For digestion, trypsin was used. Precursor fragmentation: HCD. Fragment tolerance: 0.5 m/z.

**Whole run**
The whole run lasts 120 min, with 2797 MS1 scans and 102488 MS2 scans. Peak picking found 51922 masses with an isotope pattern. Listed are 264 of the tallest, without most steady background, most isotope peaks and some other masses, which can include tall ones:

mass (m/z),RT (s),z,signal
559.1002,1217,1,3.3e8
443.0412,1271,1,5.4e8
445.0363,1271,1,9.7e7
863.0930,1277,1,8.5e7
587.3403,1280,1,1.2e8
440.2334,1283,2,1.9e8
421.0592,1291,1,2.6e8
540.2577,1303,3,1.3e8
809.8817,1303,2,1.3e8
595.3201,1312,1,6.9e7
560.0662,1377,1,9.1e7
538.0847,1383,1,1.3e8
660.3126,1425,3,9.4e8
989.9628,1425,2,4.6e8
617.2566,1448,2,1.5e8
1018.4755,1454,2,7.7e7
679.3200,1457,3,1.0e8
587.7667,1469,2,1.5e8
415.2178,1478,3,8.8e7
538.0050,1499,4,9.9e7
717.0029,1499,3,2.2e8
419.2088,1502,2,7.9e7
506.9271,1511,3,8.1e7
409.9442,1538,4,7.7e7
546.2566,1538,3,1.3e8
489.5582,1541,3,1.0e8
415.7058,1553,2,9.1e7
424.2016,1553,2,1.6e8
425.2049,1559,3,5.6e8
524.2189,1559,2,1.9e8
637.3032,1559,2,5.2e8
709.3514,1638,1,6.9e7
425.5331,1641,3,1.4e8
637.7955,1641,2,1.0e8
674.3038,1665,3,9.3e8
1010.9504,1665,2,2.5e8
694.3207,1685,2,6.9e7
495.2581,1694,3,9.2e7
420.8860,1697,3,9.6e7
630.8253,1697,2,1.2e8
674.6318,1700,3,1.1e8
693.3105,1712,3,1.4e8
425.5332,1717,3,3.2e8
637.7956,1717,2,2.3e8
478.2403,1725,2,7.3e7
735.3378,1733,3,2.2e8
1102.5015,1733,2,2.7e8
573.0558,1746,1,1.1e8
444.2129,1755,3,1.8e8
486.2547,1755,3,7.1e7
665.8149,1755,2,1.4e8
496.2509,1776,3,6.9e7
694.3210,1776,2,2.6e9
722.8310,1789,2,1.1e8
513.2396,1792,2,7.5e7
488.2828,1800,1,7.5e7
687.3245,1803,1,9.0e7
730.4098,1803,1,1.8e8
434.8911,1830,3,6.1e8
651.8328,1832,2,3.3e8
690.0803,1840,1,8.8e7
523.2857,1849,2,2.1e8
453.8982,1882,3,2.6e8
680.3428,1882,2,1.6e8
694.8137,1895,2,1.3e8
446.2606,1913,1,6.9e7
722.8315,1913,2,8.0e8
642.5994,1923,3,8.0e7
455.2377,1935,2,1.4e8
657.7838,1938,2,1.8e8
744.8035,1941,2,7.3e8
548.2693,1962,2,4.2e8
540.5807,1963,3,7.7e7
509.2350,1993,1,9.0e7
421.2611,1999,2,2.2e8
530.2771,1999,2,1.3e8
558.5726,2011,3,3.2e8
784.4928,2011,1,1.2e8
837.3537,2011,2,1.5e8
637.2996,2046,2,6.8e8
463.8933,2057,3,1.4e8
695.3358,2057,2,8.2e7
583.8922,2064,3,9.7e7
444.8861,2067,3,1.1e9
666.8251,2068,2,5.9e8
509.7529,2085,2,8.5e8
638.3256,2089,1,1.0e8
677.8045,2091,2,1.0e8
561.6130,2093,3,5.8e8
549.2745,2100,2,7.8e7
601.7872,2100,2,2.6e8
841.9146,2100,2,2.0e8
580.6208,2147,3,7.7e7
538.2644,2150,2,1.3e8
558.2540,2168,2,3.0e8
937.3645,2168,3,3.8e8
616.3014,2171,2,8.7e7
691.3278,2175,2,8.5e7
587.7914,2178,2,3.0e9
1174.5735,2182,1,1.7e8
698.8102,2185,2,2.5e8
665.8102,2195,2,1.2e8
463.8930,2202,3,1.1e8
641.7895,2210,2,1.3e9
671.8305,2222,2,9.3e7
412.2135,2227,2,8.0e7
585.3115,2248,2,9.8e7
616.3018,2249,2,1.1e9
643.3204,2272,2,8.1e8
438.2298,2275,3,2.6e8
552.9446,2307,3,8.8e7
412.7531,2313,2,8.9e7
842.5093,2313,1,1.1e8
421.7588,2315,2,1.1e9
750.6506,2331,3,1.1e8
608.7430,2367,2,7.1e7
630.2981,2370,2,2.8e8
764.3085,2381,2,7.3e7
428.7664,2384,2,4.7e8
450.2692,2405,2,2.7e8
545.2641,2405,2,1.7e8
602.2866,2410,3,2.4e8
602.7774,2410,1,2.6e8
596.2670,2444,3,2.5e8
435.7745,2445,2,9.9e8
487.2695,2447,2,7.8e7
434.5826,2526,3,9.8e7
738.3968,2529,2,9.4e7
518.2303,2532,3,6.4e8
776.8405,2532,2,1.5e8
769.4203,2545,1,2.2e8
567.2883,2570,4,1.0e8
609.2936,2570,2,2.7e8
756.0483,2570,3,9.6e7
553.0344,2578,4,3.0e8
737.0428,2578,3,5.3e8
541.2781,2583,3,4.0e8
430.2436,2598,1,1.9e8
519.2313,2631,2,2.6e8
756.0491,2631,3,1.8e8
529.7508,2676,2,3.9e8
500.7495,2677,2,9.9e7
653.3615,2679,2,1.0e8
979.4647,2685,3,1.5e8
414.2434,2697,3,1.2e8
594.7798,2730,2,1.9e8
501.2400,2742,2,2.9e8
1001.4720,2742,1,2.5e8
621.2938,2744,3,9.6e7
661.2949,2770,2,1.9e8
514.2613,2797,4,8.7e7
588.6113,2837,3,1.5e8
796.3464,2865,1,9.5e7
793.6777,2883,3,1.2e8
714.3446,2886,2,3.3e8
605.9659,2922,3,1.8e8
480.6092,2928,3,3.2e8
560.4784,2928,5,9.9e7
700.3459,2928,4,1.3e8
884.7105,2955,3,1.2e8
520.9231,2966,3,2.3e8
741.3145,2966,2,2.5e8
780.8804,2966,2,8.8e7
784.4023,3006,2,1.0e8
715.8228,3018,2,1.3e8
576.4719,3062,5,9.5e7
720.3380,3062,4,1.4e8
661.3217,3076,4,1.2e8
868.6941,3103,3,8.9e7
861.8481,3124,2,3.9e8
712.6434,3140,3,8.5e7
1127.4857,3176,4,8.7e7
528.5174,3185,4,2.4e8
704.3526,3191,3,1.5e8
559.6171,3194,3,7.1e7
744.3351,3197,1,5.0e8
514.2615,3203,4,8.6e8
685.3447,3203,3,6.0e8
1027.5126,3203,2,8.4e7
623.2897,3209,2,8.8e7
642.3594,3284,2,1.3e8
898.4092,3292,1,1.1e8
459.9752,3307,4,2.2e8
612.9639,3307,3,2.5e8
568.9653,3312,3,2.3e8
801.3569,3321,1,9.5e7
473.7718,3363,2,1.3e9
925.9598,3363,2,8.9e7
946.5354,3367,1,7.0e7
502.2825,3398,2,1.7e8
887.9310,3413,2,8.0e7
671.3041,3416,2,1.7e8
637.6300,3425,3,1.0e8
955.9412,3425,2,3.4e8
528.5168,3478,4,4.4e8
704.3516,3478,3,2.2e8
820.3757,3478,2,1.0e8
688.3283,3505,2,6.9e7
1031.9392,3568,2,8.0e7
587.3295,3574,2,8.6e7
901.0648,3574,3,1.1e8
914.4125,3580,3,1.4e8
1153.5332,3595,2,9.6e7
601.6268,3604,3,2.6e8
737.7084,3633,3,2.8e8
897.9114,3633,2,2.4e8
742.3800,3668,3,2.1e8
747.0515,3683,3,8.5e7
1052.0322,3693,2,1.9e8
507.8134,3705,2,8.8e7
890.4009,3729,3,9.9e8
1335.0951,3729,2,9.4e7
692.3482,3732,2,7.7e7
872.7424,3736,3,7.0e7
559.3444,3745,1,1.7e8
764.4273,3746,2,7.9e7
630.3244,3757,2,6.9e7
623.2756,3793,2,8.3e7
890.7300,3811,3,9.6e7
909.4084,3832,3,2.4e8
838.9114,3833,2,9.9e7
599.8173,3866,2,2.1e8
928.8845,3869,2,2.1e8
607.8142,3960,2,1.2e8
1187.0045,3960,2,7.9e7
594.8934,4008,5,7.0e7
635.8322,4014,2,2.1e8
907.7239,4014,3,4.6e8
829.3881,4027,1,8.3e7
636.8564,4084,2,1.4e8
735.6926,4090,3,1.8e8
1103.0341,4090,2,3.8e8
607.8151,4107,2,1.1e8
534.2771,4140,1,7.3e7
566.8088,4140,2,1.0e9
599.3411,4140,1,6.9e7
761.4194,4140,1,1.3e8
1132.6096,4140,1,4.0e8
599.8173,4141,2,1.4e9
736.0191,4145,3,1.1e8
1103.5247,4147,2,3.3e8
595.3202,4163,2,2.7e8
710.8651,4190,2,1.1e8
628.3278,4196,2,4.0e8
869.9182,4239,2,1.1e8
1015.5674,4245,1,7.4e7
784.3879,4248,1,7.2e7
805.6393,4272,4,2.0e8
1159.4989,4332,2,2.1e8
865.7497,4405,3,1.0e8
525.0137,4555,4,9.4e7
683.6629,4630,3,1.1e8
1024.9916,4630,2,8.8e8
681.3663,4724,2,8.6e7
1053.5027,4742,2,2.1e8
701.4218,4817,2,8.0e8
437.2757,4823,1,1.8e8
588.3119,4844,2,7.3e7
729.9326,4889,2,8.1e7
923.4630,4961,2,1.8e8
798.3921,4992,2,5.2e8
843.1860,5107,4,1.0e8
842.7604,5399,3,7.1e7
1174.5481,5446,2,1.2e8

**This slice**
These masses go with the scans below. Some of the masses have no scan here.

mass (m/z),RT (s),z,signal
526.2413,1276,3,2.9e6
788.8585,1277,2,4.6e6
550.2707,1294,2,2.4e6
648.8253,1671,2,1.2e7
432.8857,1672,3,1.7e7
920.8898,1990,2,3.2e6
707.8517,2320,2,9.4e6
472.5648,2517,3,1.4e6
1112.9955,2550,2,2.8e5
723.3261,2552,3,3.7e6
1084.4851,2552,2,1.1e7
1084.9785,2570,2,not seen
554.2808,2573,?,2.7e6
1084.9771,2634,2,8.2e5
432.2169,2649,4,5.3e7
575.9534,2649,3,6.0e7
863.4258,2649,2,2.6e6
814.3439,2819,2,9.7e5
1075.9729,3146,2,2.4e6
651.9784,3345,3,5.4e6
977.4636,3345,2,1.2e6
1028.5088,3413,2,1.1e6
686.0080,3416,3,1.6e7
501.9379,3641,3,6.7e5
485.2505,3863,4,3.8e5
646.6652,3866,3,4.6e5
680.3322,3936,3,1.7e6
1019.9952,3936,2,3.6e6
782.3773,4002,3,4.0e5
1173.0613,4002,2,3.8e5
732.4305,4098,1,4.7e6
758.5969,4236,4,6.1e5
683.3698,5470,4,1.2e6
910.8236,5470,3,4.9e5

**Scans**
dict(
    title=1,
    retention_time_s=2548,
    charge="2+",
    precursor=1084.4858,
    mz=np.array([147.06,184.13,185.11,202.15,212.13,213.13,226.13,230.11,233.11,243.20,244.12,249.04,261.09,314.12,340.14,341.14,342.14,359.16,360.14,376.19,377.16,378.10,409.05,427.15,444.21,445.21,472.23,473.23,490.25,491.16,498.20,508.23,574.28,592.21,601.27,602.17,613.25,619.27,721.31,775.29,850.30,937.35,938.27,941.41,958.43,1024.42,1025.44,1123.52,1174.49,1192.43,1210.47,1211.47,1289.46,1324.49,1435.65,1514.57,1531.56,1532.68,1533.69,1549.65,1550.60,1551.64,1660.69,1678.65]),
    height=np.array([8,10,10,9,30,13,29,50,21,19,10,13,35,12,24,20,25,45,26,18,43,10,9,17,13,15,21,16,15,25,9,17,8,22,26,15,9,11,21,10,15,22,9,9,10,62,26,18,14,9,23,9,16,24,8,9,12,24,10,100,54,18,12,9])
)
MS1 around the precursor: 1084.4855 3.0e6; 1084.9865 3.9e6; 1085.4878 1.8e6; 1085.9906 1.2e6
Possible sequences:
  QTFLEPQNSVSSEETDDNK (0.99)
Marked peaks: y1 147.06 | y2 261.09 | y3 376.19 | y4 491.16 | y5 592.21 | y6 721.31 | y7 850.30 | y8 937.35 | y9 1024.42 | y10 1123.52 | y11 1210.47 | y12 1324.49 | y14 1549.65 | y14^2+ 775.29 | y15 1678.65 | b2 230.11 | b3 377.16 | b4 490.25 | b5 619.27 | b8 958.43 | y2-H2O 243.20 | y5-H2O 574.28 | y11-H2O 1192.43 | b2-H2O 212.13 | b3-H2O 359.16 | b4-H2O 472.23 | b5-H2O 601.27 | b8-NH3 941.41 | a2 202.15 | b15-NH3 or y15-H2O 1660.69 | b3 iso1 378.10 | y8 iso1 938.27 | y9 iso1 1025.44 | y11 iso1 1211.47 | y14 iso1 1550.60

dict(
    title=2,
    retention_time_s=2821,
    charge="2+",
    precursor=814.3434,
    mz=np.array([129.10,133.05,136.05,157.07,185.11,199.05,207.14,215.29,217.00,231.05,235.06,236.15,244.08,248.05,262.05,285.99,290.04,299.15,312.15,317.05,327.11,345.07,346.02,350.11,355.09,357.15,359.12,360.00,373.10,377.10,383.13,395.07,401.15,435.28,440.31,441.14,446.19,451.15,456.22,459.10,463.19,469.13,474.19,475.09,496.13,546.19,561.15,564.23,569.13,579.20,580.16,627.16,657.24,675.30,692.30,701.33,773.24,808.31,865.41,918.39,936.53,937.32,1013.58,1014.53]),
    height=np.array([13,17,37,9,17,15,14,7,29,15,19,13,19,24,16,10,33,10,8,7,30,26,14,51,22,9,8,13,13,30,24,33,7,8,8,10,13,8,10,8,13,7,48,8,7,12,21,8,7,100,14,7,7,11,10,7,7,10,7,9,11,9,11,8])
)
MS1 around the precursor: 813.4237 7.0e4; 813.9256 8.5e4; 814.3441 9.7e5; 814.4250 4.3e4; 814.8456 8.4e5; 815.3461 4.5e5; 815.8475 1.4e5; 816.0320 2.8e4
Possible sequences:
  YADLTEDQLPSC(+57.02)ES (0.99)
Marked peaks: y3 395.07 | y5 579.20 | y6 692.30 | b3 350.11 | b4 463.19 | b5 564.23 | b7 808.31 | y3-H2O 377.10 | y5-H2O 561.15 | b5-H2O 546.19 | b6-H2O 675.30 | b8-H2O 918.39 | a2 207.14 | a4 435.28 | b2-H2O or y2-H2O 217.00 | y2 or b2 235.06 | y5 iso1 580.16

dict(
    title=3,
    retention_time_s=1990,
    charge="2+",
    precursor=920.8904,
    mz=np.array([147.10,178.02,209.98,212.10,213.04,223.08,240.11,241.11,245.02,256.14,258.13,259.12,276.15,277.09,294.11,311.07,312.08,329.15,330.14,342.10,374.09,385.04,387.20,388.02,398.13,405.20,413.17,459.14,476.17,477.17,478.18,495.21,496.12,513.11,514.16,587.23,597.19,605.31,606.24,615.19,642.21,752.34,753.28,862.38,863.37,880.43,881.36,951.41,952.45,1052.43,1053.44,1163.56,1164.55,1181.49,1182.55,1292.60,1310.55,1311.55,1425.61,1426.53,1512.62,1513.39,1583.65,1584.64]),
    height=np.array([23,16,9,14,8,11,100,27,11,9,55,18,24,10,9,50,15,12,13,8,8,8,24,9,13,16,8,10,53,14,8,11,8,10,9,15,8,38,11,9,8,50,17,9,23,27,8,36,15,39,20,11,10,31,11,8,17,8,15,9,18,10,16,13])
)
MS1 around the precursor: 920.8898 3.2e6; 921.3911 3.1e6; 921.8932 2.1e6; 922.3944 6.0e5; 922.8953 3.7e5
Possible sequences:
  EQASDEETAQFEAEEK (0.99)
Marked peaks: y1 147.10 | y2 276.15 | y3 405.20 | y4 476.17 | y5 605.31 | y6 752.34 | y7 880.43 | y8 951.41 | y9 1052.43 | y10 1181.49 | y11 1310.55 | y12 1425.61 | y13 1512.62 | y14 1583.65 | b2 258.13 | b3 329.15 | y3-H2O 387.20 | y4-NH3 459.14 | y5-H2O 587.23 | y7-H2O 862.38 | y7-NH3 863.37 | y10-H2O 1163.56 | y11-H2O 1292.60 | b2-H2O 240.11 | b3-H2O 311.07 | b4-H2O 398.13 | b5-H2O 513.11 | b6-H2O 642.21 | y4 iso1 477.17 | y5 iso1 606.24 | y6 iso1 753.28 | y7 iso1 881.36 | y8 iso1 952.45 | y9 iso1 1053.44 | y10-H2O iso1 1164.55 | y10 iso1 1182.55 | y11 iso1 1311.55 | y12 iso1 1426.53 | y14 iso1 1584.64

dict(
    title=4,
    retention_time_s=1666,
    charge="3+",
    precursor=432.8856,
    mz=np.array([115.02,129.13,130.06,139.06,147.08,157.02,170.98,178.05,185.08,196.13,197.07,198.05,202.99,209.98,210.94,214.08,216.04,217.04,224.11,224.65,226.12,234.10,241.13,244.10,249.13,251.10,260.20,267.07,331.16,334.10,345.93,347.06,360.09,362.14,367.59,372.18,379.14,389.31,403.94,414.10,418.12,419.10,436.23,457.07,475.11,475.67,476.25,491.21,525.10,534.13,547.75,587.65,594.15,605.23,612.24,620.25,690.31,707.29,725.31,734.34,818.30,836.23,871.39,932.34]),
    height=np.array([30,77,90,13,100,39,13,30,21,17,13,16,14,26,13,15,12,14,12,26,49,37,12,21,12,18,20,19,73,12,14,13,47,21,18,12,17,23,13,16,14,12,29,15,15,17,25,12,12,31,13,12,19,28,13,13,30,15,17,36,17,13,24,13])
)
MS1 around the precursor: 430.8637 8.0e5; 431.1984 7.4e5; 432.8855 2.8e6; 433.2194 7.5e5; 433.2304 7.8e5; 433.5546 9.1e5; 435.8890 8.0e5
Possible sequences:
  SPQLHEEESLK (0.99)
Marked peaks: y1 147.08 | y2 260.20 | y4 476.25 | y6 734.34 | y6^2+ 367.59 | y7 871.39 | y7^2+ 436.23 | b2 185.08 | b8^2+ 475.67 | y1-H2O 129.13 | a2 157.02 | y5 or y10^2+ 605.23

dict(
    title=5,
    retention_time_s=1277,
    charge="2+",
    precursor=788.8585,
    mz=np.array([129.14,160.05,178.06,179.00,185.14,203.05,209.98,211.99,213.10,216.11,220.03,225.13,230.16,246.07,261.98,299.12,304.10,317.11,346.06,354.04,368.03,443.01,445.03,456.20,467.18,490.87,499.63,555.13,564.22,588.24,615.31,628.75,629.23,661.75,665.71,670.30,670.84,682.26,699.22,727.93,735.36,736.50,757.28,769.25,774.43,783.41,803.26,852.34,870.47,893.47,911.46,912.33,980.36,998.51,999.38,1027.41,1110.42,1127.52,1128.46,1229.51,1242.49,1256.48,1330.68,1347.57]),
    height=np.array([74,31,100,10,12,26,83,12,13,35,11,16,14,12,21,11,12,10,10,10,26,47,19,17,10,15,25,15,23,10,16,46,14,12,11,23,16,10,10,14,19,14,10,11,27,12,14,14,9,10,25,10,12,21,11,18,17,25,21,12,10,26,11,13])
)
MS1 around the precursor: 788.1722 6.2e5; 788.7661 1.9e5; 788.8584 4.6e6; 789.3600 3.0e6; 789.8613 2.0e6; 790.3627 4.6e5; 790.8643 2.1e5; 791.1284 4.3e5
Possible sequences:
  KTSQLTDHSEETNS (0.99)
Marked peaks: y2 220.03 | y7 803.26 | y12 1347.57 | b2 230.16 | b3 317.11 | b7 774.43 | b8 911.46 | b9 998.51 | b10 1127.52 | b11 1256.48 | b11^2+ 628.75 | y2-NH3 203.05 | y3-NH3 304.10 | y11-H2O 1242.49 | b2-NH3 213.10 | b3-H2O 299.12 | b7-NH3 757.28 | b8-H2O 893.47 | b10-NH3 1110.42 | b8 iso1 912.33 | b9 iso1 999.38 | b10 iso1 1128.46

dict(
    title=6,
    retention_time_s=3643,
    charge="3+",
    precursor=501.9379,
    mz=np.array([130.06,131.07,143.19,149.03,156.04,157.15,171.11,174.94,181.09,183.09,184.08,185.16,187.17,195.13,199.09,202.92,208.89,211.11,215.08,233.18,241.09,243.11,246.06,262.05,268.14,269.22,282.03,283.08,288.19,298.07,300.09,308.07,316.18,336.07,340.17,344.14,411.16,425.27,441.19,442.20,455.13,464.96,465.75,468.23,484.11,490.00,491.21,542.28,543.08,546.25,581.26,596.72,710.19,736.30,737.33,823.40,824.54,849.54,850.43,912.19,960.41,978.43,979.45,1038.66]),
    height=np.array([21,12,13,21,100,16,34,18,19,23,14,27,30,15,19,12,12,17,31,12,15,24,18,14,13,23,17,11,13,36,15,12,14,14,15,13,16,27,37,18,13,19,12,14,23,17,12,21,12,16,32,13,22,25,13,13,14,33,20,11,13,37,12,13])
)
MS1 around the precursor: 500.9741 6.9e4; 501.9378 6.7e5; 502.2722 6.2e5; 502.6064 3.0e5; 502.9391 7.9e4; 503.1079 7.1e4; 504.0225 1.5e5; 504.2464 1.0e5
Possible sequences:
  LPTTLELGHC(+57.02)IIH (0.99)
Marked peaks: y1 156.04 | y2 269.22 | y4 542.28 | y5^2+ 340.17 | y6 736.30 | y7 849.54 | y7^2+ 425.27 | y8 978.43 | y8^2+ 490.00 | y9^2+ 546.25 | y10^2+ 596.72 | b2 211.11 | a2 183.09 | y6 iso1 737.33 | y7 iso1 850.43 | y8 iso1 979.45

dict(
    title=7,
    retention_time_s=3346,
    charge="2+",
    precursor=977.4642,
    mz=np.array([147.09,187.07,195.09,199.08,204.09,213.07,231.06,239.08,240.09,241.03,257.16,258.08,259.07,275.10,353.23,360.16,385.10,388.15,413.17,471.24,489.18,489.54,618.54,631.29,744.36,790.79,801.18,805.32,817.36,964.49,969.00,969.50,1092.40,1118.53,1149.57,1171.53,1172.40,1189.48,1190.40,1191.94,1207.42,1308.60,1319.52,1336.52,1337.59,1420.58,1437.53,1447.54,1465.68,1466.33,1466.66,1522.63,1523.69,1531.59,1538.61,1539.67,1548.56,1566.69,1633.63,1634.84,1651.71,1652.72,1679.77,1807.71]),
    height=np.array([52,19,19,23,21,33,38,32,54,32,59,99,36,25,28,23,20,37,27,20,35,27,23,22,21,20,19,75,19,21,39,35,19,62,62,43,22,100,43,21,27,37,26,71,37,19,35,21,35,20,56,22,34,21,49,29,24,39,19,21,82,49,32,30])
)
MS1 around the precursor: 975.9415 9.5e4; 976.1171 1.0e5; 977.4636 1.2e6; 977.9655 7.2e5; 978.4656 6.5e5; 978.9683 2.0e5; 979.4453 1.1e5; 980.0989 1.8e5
Possible sequences:
  EEDGAFRPSEAFETLQK (0.99)
Marked peaks: y1 147.09 | y2 275.10 | y3 388.15 | y4 489.18 | y10 1149.57 | y13 1523.69 | y14^2+ 790.79 | b7 805.32 | b10 1118.53 | b11 1189.48 | b12 1336.52 | b13 1465.68 | b14 1566.69 | b15 1679.77 | b16 1807.71 | y2-H2O 257.16 | y2-NH3 258.08 | y4-H2O 471.24 | b4-H2O 413.17 | b6-H2O 631.29 | b12-NH3 1319.52 | b13-H2O 1447.54 | b14-H2O 1548.56 | a2 231.06 | b11 iso1 1190.40 | b12 iso1 1337.59

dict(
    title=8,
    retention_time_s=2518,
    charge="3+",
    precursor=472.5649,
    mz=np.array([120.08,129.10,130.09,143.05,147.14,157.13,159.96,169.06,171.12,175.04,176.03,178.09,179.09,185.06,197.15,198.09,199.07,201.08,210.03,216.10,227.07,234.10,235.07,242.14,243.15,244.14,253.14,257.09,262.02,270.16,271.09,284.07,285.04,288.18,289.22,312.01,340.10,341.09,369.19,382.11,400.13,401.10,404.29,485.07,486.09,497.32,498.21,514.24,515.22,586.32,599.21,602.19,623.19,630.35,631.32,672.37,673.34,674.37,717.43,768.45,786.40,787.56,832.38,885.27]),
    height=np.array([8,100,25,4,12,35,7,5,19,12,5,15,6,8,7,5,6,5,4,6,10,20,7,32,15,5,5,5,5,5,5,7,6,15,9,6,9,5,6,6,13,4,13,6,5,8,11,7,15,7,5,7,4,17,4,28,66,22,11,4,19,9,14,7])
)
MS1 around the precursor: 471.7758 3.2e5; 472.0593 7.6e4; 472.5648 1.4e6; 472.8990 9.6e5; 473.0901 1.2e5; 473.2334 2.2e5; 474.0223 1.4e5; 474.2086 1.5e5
Possible sequences:
  ALDFHN(+0.98)SPEGISK (0.98)
Marked peaks: y1 147.14 | y2 234.10 | y4 404.29 | y6 630.35 | y7 717.43 | y8 832.38 | b2 185.06 | b7 786.40 | y1-H2O 129.10 | y5-H2O 515.22 | a2 157.13 | b9-NH3^2+ or b9-H2O^2+ 498.21 | F immonium 120.08 | y6 iso1 631.32 | b7 iso1 787.56

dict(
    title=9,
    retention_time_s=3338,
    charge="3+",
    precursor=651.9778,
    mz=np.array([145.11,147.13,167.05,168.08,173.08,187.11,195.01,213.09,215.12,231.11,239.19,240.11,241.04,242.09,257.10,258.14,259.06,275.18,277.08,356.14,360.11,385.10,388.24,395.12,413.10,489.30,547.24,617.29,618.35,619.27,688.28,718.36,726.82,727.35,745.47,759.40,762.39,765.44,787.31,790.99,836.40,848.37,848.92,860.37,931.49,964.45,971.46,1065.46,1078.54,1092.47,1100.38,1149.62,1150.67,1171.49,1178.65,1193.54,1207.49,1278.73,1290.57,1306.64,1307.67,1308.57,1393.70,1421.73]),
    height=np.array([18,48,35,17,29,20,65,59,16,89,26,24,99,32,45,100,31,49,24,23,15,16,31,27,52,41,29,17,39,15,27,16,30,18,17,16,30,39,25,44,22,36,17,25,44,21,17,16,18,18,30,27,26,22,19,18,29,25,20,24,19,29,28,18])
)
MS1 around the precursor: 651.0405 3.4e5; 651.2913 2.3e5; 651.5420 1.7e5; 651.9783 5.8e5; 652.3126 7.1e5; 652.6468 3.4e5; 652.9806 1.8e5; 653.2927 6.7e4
Same neutral mass as scan 7, at another charge and at about the same time. Recurring here: scan 7's y1, y2, y3, y4, y10 and y14^2+.
Possible sequences:
  EEDGAFRPSEAFETLQK (0.99)
Marked peaks: y1 147.13 | y2 275.18 | y3 388.24 | y4 489.30 | y5 618.35 | y6 765.44 | y7 836.40 | y10 1149.62 | y12^2+ 726.82 | y13^2+ 762.39 | y14^2+ 790.99 | y15^2+ 848.37 | y2-H2O 257.10 | y2-NH3 258.14 | b3-H2O 356.14 | b4-H2O 413.10 | b7-H2O 787.31 | b9-H2O 971.46 | b11-H2O 1171.49 | a2 231.11 | y5 iso1 619.27

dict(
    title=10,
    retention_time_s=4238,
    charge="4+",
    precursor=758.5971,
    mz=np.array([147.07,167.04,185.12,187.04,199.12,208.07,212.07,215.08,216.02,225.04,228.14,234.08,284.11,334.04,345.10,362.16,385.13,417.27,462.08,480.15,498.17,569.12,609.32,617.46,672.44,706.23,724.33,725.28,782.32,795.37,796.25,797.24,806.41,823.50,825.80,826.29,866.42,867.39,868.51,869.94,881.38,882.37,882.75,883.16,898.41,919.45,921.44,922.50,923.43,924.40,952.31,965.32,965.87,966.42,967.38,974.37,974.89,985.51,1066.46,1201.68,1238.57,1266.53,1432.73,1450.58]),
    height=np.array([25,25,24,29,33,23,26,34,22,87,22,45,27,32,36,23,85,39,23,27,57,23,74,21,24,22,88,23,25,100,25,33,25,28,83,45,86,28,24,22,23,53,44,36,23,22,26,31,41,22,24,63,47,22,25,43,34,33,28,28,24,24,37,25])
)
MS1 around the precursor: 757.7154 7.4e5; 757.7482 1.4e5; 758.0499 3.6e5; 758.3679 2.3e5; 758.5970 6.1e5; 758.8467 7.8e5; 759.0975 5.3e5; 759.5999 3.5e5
Possible sequences: unknown

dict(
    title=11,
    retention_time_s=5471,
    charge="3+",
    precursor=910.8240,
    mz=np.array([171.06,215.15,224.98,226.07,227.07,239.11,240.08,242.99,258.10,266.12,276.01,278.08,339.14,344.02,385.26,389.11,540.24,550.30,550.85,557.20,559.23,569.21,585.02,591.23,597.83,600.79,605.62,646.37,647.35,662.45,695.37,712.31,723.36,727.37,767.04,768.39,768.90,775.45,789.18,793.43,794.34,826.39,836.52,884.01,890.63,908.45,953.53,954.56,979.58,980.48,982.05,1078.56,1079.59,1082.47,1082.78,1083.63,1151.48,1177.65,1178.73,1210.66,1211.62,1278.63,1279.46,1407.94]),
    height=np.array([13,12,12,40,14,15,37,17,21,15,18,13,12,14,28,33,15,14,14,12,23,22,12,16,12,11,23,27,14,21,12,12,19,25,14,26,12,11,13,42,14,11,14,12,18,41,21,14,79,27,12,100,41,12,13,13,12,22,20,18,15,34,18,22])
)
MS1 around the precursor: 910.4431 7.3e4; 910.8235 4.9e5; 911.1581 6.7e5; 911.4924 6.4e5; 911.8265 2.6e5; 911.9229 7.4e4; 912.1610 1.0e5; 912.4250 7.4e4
Possible sequences:
  KQKPQITEEQLETVVADFSGLLEK (0.99)
Marked peaks: y2 276.01 | y3 389.11 | y5 559.23 | y6 646.37 | y7 793.43 | y8 908.45 | y9 979.58 | y10 1078.56 | y11 1177.65 | y12 1278.63 | b3 385.26 | b6 723.36 | b8 953.53 | b9 1082.47 | b10 1210.66 | b11^2+ 662.45 | b12^2+ 727.37 | y2-H2O 258.10 | y7-H2O 775.45 | b2-H2O 239.11 | b2-NH3 240.08 | b13-H2O^2+ 768.39 | y6 iso1 647.35 | y7 iso1 794.34 | b8 iso1 954.56 | y9 iso1 980.48 | y10 iso1 1079.59 | y11 iso1 1178.73 | b10 iso1 1211.62 | y12 iso1 1279.46

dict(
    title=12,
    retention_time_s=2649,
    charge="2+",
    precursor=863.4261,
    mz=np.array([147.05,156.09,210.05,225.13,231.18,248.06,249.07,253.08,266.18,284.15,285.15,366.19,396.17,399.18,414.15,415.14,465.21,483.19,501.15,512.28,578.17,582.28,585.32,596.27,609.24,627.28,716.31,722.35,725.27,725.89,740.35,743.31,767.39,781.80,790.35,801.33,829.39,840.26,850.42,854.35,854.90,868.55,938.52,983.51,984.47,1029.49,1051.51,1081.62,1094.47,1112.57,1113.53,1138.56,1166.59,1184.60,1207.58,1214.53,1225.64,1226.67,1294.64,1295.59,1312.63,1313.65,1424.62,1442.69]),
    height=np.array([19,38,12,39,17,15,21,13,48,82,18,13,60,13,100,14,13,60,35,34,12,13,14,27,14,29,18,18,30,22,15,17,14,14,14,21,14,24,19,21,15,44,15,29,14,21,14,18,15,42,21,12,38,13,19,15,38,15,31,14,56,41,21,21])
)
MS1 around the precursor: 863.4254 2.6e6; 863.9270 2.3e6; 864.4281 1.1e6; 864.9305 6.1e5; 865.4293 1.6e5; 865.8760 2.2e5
Possible sequences:
  EFHSLEDKLDLDHK (0.99)
Marked peaks: y1 147.05 | y2 284.15 | y3 399.18 | y4 512.28 | y5 627.28 | y6 740.35 | y7 868.55 | y8 983.51 | y9 1112.57 | y10 1225.64 | y11 1312.63 | b3 414.15 | b4 501.15 | b6 743.31 | b10 1214.53 | b12 1442.69 | y2-H2O 266.18 | y5-H2O 609.24 | y6-H2O 722.35 | y7-H2O 850.42 | y10-H2O 1207.58 | b3-H2O 396.17 | b4-H2O 483.19 | b5-H2O 596.27 | b7-H2O 840.26 | b9-H2O 1081.62 | b12-H2O 1424.62 | a2 249.07 | y12^2+ or b6-H2O 725.27 | precursor-H2O^2+ 854.35 | b3 iso1 415.14 | y8 iso1 984.47 | y9 iso1 1113.53 | y10 iso1 1226.67 | y11 iso1 1313.65

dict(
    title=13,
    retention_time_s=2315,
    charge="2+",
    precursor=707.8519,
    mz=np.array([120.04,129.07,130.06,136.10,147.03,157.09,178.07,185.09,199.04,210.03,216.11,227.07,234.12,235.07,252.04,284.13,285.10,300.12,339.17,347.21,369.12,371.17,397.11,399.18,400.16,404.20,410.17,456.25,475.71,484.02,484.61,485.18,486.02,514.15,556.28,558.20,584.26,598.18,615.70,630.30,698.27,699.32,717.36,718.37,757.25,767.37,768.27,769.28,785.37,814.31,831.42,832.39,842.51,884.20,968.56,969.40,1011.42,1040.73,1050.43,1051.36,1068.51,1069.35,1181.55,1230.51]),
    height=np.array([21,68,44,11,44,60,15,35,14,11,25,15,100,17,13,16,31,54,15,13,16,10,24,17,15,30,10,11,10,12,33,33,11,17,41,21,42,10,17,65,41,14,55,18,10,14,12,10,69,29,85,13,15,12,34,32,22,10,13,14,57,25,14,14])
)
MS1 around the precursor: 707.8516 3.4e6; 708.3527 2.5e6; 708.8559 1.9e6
Compared with scan 8, this peptide measures about 0.98 Da lighter. Shared peaks include scan 8's b2, y1, y2, y4, y6 and y7.
Possible sequences:
  ALDFHNSPEGISK (0.99)
Marked peaks: y1 147.03 | y2 234.12 | y3 347.21 | y4 404.20 | y6 630.30 | y7 717.36 | y8 831.42 | y9 968.56 | y9^2+ 485.18 | y10^2+ 558.20 | y11 1230.51 | y11^2+ 615.70 | b2 185.09 | b3 300.12 | b5 584.26 | b6 698.27 | b7 785.37 | b9 1011.42 | b10 1068.51 | b11 1181.55 | y1-H2O 129.07 | y2-H2O 216.11 | b7-H2O 767.37 | b10-H2O 1050.43 | b10-NH3 1051.36 | a2 157.09 | a5 556.28 | F immonium 120.04 | b6 iso1 699.32 | y7 iso1 718.37 | y8 iso1 832.39 | b10 iso1 1069.35

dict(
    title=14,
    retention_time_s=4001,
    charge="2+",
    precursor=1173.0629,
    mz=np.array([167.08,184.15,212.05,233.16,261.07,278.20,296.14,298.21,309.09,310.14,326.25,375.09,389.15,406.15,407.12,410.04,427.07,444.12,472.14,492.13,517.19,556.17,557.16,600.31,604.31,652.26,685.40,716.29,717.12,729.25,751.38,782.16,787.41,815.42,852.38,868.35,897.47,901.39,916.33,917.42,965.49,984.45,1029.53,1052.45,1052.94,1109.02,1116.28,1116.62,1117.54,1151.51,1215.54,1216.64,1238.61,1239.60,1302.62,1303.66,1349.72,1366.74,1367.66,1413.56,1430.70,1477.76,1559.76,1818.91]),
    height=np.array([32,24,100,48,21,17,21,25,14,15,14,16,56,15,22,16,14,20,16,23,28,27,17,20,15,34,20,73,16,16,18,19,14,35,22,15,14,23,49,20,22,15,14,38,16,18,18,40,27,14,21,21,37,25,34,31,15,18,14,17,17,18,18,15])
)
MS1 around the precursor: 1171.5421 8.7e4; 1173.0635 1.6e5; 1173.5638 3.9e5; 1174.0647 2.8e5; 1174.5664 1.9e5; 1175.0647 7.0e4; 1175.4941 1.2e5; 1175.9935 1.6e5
Possible sequences:
  DSLPNPYQQSVSLTVC(+57.02)YM(+15.99)VK (0.99)
Marked peaks: y4 556.17 | y5 716.29 | y6 815.42 | y7 916.33 | y8 1029.53 | y9 1116.62 | y10 1215.54 | y11 1302.62 | y11^2+ 652.26 | y12 1430.70 | y15 1818.91 | b7 787.41 | y3-H2O 375.09 | y12-NH3 1413.56 | b3-H2O 298.21 | b8-H2O 897.47 | y5 iso1 717.12 | y7 iso1 917.42 | y9 iso1 1117.54 | y11 iso1 1303.66

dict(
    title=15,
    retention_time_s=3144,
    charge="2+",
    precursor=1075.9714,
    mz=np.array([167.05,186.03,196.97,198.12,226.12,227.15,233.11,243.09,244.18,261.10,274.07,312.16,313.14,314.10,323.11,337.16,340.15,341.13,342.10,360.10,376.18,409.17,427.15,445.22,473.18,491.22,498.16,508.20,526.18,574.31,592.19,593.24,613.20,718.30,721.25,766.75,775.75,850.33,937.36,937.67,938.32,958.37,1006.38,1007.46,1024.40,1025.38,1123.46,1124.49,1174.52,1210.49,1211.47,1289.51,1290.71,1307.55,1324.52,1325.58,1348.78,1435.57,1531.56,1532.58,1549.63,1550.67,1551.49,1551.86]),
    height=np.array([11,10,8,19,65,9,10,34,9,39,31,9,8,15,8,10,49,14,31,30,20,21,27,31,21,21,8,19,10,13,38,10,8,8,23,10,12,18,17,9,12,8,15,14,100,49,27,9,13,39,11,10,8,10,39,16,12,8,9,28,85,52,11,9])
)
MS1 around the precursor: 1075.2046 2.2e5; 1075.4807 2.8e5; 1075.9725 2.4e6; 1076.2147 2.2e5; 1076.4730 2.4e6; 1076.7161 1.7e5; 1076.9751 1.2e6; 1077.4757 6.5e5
Against scan 1, this peptide measures about 17.03 Da lighter. Recurring here: scan 1's y6, y7, y8, y9, y10, y11, y12 and y14. Moved by the same mass: scan 1's b3 to 360.10, b4 to 473.18.
Possible sequences:
  (-17.03)-QTFLEPQNSVSSEETDDNK (0.99)
Marked peaks: y2 261.10 | y3 376.18 | y4 491.22 | y5 592.19 | y6 721.25 | y7 850.33 | y8 937.36 | y9 1024.40 | y10 1123.46 | y11 1210.49 | y12 1324.52 | y14 1549.63 | b3 360.10 | b4 473.18 | y2-H2O 243.09 | y9-H2O 1006.38 | y12-NH3 1307.55 | y13-NH3 1435.57 | y14-NH3 1532.58 | b3-H2O 342.10 | a4 445.22 | a5 or y5-H2O 574.31 | y5 iso1 593.24 | y9 iso1 1025.38 | y10 iso1 1124.49 | y11 iso1 1211.47 | y12 iso1 1325.58 | y14 iso1 1550.67

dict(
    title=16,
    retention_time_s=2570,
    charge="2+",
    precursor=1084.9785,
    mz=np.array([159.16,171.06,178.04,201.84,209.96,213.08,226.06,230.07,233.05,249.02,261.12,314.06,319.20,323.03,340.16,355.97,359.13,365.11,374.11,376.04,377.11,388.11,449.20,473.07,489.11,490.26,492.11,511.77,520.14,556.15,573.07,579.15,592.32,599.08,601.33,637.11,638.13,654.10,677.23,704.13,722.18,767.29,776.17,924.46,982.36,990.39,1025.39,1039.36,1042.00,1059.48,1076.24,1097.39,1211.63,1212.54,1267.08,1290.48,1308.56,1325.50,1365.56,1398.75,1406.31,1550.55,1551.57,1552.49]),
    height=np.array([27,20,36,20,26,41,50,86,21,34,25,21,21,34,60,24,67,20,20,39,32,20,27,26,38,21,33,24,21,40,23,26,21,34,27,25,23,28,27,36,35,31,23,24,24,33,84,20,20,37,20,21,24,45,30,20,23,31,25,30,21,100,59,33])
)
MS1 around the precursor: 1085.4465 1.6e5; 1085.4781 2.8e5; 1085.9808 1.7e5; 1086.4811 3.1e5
Possible sequences: unknown

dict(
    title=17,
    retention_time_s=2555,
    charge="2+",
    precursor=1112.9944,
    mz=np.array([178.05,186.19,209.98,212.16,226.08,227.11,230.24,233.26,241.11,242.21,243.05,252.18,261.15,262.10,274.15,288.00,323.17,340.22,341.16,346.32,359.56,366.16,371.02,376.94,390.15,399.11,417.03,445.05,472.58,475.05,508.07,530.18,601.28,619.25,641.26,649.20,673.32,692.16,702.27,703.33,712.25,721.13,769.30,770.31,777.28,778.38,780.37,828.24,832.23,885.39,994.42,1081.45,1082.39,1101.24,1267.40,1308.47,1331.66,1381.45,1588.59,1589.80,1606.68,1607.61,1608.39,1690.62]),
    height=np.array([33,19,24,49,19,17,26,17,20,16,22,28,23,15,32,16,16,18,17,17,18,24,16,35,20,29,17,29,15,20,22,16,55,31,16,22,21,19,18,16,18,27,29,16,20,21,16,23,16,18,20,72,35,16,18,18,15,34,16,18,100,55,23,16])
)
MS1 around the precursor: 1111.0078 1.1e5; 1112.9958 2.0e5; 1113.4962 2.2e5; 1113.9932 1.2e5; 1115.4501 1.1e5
Possible sequences:
  QTFLEPQNSVSSEETD(+57.02)DNK (0.35)
  QTFLEPQNSVSSEETDD(+57.02)NK (0.35)
These differ only in where the modification sits.
Marked peaks for the leading candidate: y2 261.15 | y5 649.20 | y6 778.38 | y8 994.42 | y9 1081.45 | y11 1267.40 | y12 1381.45 | y14 1606.68 | b2 230.24 | b3 376.94 | b5 619.25 | y2-H2O 243.05 | y4-H2O 530.18 | y14-H2O 1588.59 | b2-H2O 212.16 | b5-H2O 601.28 | y9 iso1 1082.39 | y14 iso1 1607.61

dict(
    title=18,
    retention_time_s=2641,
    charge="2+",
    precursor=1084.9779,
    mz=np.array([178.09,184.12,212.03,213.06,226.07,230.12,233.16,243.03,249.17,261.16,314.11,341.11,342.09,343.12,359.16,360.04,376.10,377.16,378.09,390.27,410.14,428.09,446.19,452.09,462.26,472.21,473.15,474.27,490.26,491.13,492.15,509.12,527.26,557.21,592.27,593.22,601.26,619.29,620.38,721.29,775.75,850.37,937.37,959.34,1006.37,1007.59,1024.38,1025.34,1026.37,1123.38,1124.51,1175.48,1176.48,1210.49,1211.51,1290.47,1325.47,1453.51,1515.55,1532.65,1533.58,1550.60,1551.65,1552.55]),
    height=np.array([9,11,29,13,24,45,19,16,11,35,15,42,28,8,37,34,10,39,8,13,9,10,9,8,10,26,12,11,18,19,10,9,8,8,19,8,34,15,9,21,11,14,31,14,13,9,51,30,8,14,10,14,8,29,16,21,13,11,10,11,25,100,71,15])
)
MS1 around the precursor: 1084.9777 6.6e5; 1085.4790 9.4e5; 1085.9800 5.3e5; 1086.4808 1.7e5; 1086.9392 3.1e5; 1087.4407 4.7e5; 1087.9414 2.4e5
Relative to scan 1, the neutral mass is about 0.98 Da heavier. The peaks in common include scan 1's y5, y6, y7, y8, y9, y10, y11 and y14^2+.
Possible sequences:
  QTFLEPQN(+0.98)SVSSEETDDNK (0.95)
Marked peaks: y2 261.16 | y3 376.10 | y4 491.13 | y5 592.27 | y6 721.29 | y7 850.37 | y8 937.37 | y9 1024.38 | y10 1123.38 | y11 1210.49 | y12 1325.47 | y13 1453.51 | y14 1550.60 | y14^2+ 775.75 | b2 230.12 | b3 377.16 | b4 490.26 | b5 619.29 | b8 959.34 | y9-H2O 1006.37 | y14-H2O 1532.65 | y14-NH3 1533.58 | b2-H2O 212.03 | b3-H2O 359.16 | b4-H2O 472.21 | b5-H2O 601.26 | a4 462.26 | b3 iso1 378.09 | y5 iso1 593.22 | y9 iso1 1025.34 | y10 iso1 1124.51 | y11 iso1 1211.51 | y14 iso1 1551.65

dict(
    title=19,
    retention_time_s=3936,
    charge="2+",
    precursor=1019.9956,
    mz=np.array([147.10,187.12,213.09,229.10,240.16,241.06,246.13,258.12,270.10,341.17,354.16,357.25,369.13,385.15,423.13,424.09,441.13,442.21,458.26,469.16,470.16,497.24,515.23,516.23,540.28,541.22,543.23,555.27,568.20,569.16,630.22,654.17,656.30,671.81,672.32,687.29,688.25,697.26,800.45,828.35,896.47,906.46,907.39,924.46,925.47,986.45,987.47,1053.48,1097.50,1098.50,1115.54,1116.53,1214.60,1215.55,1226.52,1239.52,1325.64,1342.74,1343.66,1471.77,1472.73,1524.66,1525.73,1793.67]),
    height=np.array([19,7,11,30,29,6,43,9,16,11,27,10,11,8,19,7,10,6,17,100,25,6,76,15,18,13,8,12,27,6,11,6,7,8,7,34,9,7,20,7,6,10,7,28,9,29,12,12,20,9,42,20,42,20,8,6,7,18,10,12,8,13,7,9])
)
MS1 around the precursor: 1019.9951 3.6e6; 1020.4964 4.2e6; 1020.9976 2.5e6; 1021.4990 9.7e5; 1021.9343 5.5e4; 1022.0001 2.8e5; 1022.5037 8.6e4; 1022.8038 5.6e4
Possible sequences:
  (-17.03)-QELDVEKVEGELGDGPDVK (0.99)
Marked peaks: y1 147.10 | y2 246.13 | y4 458.26 | y5 515.23 | y6 630.22 | y7 687.29 | y8 800.45 | y10 986.45 | y11 1115.54 | y12 1214.60 | y13 1342.74 | y13^2+ 671.81 | y14 1471.77 | b2 241.06 | b3 354.16 | b4 469.16 | b5 568.20 | b6 697.26 | b8 924.46 | b9 1053.48 | b11 1239.52 | b14 1524.66 | b17 1793.67 | y2-NH3 229.10 | y5-H2O 497.24 | y11-H2O 1097.50 | y13-NH3 1325.64 | b8-H2O 906.46 | a2 213.09 | a5 540.28 | a8 896.47 | a4 or y4-NH3 441.13 | b4 iso1 470.16 | y5 iso1 516.23 | b5 iso1 569.16 | y7 iso1 688.25 | b8 iso1 925.47 | y10 iso1 987.47 | y11 iso1 1116.53 | y12 iso1 1215.55 | y13 iso1 1343.66 | y14 iso1 1472.73 | b14 iso1 1525.73

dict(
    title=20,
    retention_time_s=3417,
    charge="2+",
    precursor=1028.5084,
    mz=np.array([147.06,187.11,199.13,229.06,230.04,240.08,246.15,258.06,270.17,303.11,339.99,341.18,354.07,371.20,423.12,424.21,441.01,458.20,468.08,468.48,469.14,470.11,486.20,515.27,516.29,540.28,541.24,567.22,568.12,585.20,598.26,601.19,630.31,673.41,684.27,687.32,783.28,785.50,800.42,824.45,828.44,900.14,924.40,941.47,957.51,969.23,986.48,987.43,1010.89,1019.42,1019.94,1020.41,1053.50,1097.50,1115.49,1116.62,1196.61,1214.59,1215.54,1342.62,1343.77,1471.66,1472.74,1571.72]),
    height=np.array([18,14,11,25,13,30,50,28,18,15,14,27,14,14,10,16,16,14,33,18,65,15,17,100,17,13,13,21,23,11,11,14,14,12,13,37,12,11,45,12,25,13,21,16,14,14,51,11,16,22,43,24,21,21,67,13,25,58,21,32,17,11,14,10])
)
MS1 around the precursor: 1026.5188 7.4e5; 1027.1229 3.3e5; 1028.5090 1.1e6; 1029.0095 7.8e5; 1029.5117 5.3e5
Relative to scan 19, this peptide measures about 17.03 Da heavier. The peaks in common include that scan's y6, y7, y8, y10, y11, y12, y13 and y14. Moved by the same mass: that scan's b2 to 258.06, b3 to 371.20, b4 to 486.20, b5 to 585.20, b8 to 941.47.
Possible sequences:
  QELDVEKVEGELGDGPDVK (0.99)
Marked peaks: y1 147.06 | y2 246.15 | y4 458.20 | y5 515.27 | y6 630.31 | y7 687.32 | y8 800.42 | y10 986.48 | y11 1115.49 | y12 1214.59 | y13 1342.62 | y14 1471.66 | y17^2+ 900.14 | b2 258.06 | b3 371.20 | b4 486.20 | b5 585.20 | b8 941.47 | y2-NH3 229.06 | y8-NH3 783.28 | y11-H2O 1097.50 | y12-H2O 1196.61 | b2-H2O 240.08 | b3-NH3 354.07 | b4-H2O 468.08 | b4-NH3 469.14 | b5-H2O 567.22 | b7-H2O 824.45 | b8-NH3 924.40 | b9-NH3 1053.50 | precursor-H2O^2+ 1019.42 | b4-NH3 iso1 470.11 | y5 iso1 516.29 | y10 iso1 987.43 | y11 iso1 1116.62 | y12 iso1 1215.54 | y13 iso1 1343.77

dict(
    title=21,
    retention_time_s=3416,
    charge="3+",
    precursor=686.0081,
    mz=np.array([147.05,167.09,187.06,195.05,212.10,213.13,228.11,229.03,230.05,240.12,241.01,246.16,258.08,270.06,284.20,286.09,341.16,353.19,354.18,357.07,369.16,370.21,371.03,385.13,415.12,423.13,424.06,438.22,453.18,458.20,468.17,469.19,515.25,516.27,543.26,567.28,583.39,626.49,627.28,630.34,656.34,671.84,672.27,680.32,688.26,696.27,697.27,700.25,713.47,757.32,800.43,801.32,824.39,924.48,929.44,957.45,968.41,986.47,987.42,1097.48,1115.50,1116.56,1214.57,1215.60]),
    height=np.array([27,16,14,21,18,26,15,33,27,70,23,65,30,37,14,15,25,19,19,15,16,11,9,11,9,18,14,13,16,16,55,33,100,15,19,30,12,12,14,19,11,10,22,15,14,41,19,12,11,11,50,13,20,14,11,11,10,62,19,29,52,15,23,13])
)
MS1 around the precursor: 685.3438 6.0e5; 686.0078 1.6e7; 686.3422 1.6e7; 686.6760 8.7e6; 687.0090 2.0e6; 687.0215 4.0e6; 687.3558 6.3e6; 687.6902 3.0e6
Same neutral mass as scan 20, in a different charge state and at about the same time. Recurring here: that scan's y2, y4, y5, y6, y8, y10, y11 and y12.
Possible sequences:
  QELDVEKVEGELGDGPDVK (0.99)
Marked peaks: y1 147.05 | y2 246.16 | y4 458.20 | y5 515.25 | y6 630.34 | y8 800.43 | y9 929.44 | y10 986.47 | y11 1115.50 | y12 1214.57 | y13^2+ 671.84 | b2 258.08 | y2-H2O 228.11 | y10-H2O 968.41 | y11-H2O 1097.48 | b2-H2O 240.12 | b3-H2O 353.19 | b3-NH3 354.18 | b4-H2O 468.17 | b5-H2O 567.28 | b6-H2O 696.27 | b7-H2O 824.39 | b8-NH3 924.48 | precursor-H2O^3+ 680.32 | y5 iso1 516.27 | y8 iso1 801.32 | y10 iso1 987.42 | y11 iso1 1116.56 | y12 iso1 1215.60

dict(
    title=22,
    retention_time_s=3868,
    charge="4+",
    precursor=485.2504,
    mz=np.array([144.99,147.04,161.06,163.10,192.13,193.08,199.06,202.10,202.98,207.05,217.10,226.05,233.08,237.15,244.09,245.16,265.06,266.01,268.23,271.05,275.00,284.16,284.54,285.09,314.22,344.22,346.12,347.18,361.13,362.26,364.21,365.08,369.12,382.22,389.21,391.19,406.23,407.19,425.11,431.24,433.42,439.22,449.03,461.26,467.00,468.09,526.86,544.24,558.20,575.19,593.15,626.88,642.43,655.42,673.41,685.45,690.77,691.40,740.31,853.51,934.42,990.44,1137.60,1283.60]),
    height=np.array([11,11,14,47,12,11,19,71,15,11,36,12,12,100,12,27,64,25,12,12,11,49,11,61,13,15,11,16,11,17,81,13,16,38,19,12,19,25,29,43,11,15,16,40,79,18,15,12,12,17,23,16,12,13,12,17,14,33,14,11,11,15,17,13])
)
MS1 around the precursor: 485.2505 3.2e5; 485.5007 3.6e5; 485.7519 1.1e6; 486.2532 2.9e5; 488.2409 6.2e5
Possible sequences:
  TYVPPPFSDDKFIFHK (0.99)
Marked peaks: y1 147.04 | y2 284.16 | y3 431.24 | y4 544.24 | y5 691.40 | y7 934.42 | y10 1283.60 | y10^2+ 642.43 | y11^2+ 690.77 | b2 265.06 | b3 364.21 | b4 461.26 | b5 558.20 | b6 655.42 | y5-H2O 673.41 | a2 237.15 | b3-H2O or y5^2+ 346.12 | b3 iso1 365.08

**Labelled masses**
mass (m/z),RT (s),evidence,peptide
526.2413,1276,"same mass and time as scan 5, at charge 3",KTSQLTDHSEETNS
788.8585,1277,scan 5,KTSQLTDHSEETNS
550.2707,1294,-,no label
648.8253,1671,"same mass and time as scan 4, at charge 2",SPQLHEEESLK
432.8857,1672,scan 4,SPQLHEEESLK
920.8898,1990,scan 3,EQASDEETAQFEAEEK
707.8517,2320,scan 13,ALDFHNSPEGISK
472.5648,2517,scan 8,ALDFHN(+0.98)SPEGISK
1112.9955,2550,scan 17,QTFLEPQNSVSSEETD(+57.02)DNK (only a guess)
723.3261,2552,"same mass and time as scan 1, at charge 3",QTFLEPQNSVSSEETDDNK
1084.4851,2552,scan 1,QTFLEPQNSVSSEETDDNK
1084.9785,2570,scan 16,no label
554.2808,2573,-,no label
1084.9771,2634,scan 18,QTFLEPQN(+0.98)SVSSEETDDNK
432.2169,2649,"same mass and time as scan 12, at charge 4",EFHSLEDKLDLDHK
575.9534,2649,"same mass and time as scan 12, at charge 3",EFHSLEDKLDLDHK
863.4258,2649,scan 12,EFHSLEDKLDLDHK
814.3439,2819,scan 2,YADLTEDQLPSC(+57.02)ES
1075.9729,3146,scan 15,(-17.03)-QTFLEPQNSVSSEETDDNK
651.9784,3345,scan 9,EEDGAFRPSEAFETLQK
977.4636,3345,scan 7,EEDGAFRPSEAFETLQK
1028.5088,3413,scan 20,QELDVEKVEGELGDGPDVK
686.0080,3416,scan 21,QELDVEKVEGELGDGPDVK
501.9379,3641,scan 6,LPTTLELGHC(+57.02)IIH
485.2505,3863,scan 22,TYVPPPFSDDKFIFHK
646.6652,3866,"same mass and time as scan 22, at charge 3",TYVPPPFSDDKFIFHK
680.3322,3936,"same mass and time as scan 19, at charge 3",(-17.03)-QELDVEKVEGELGDGPDVK
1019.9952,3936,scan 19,(-17.03)-QELDVEKVEGELGDGPDVK
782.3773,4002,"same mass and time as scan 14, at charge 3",DSLPNPYQQSVSLTVC(+57.02)YM(+15.99)VK
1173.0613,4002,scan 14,DSLPNPYQQSVSLTVC(+57.02)YM(+15.99)VK
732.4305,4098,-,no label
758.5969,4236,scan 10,no label
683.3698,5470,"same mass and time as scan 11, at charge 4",KQKPQITEEQLETVVADFSGLLEK
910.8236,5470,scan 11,KQKPQITEEQLETVVADFSGLLEK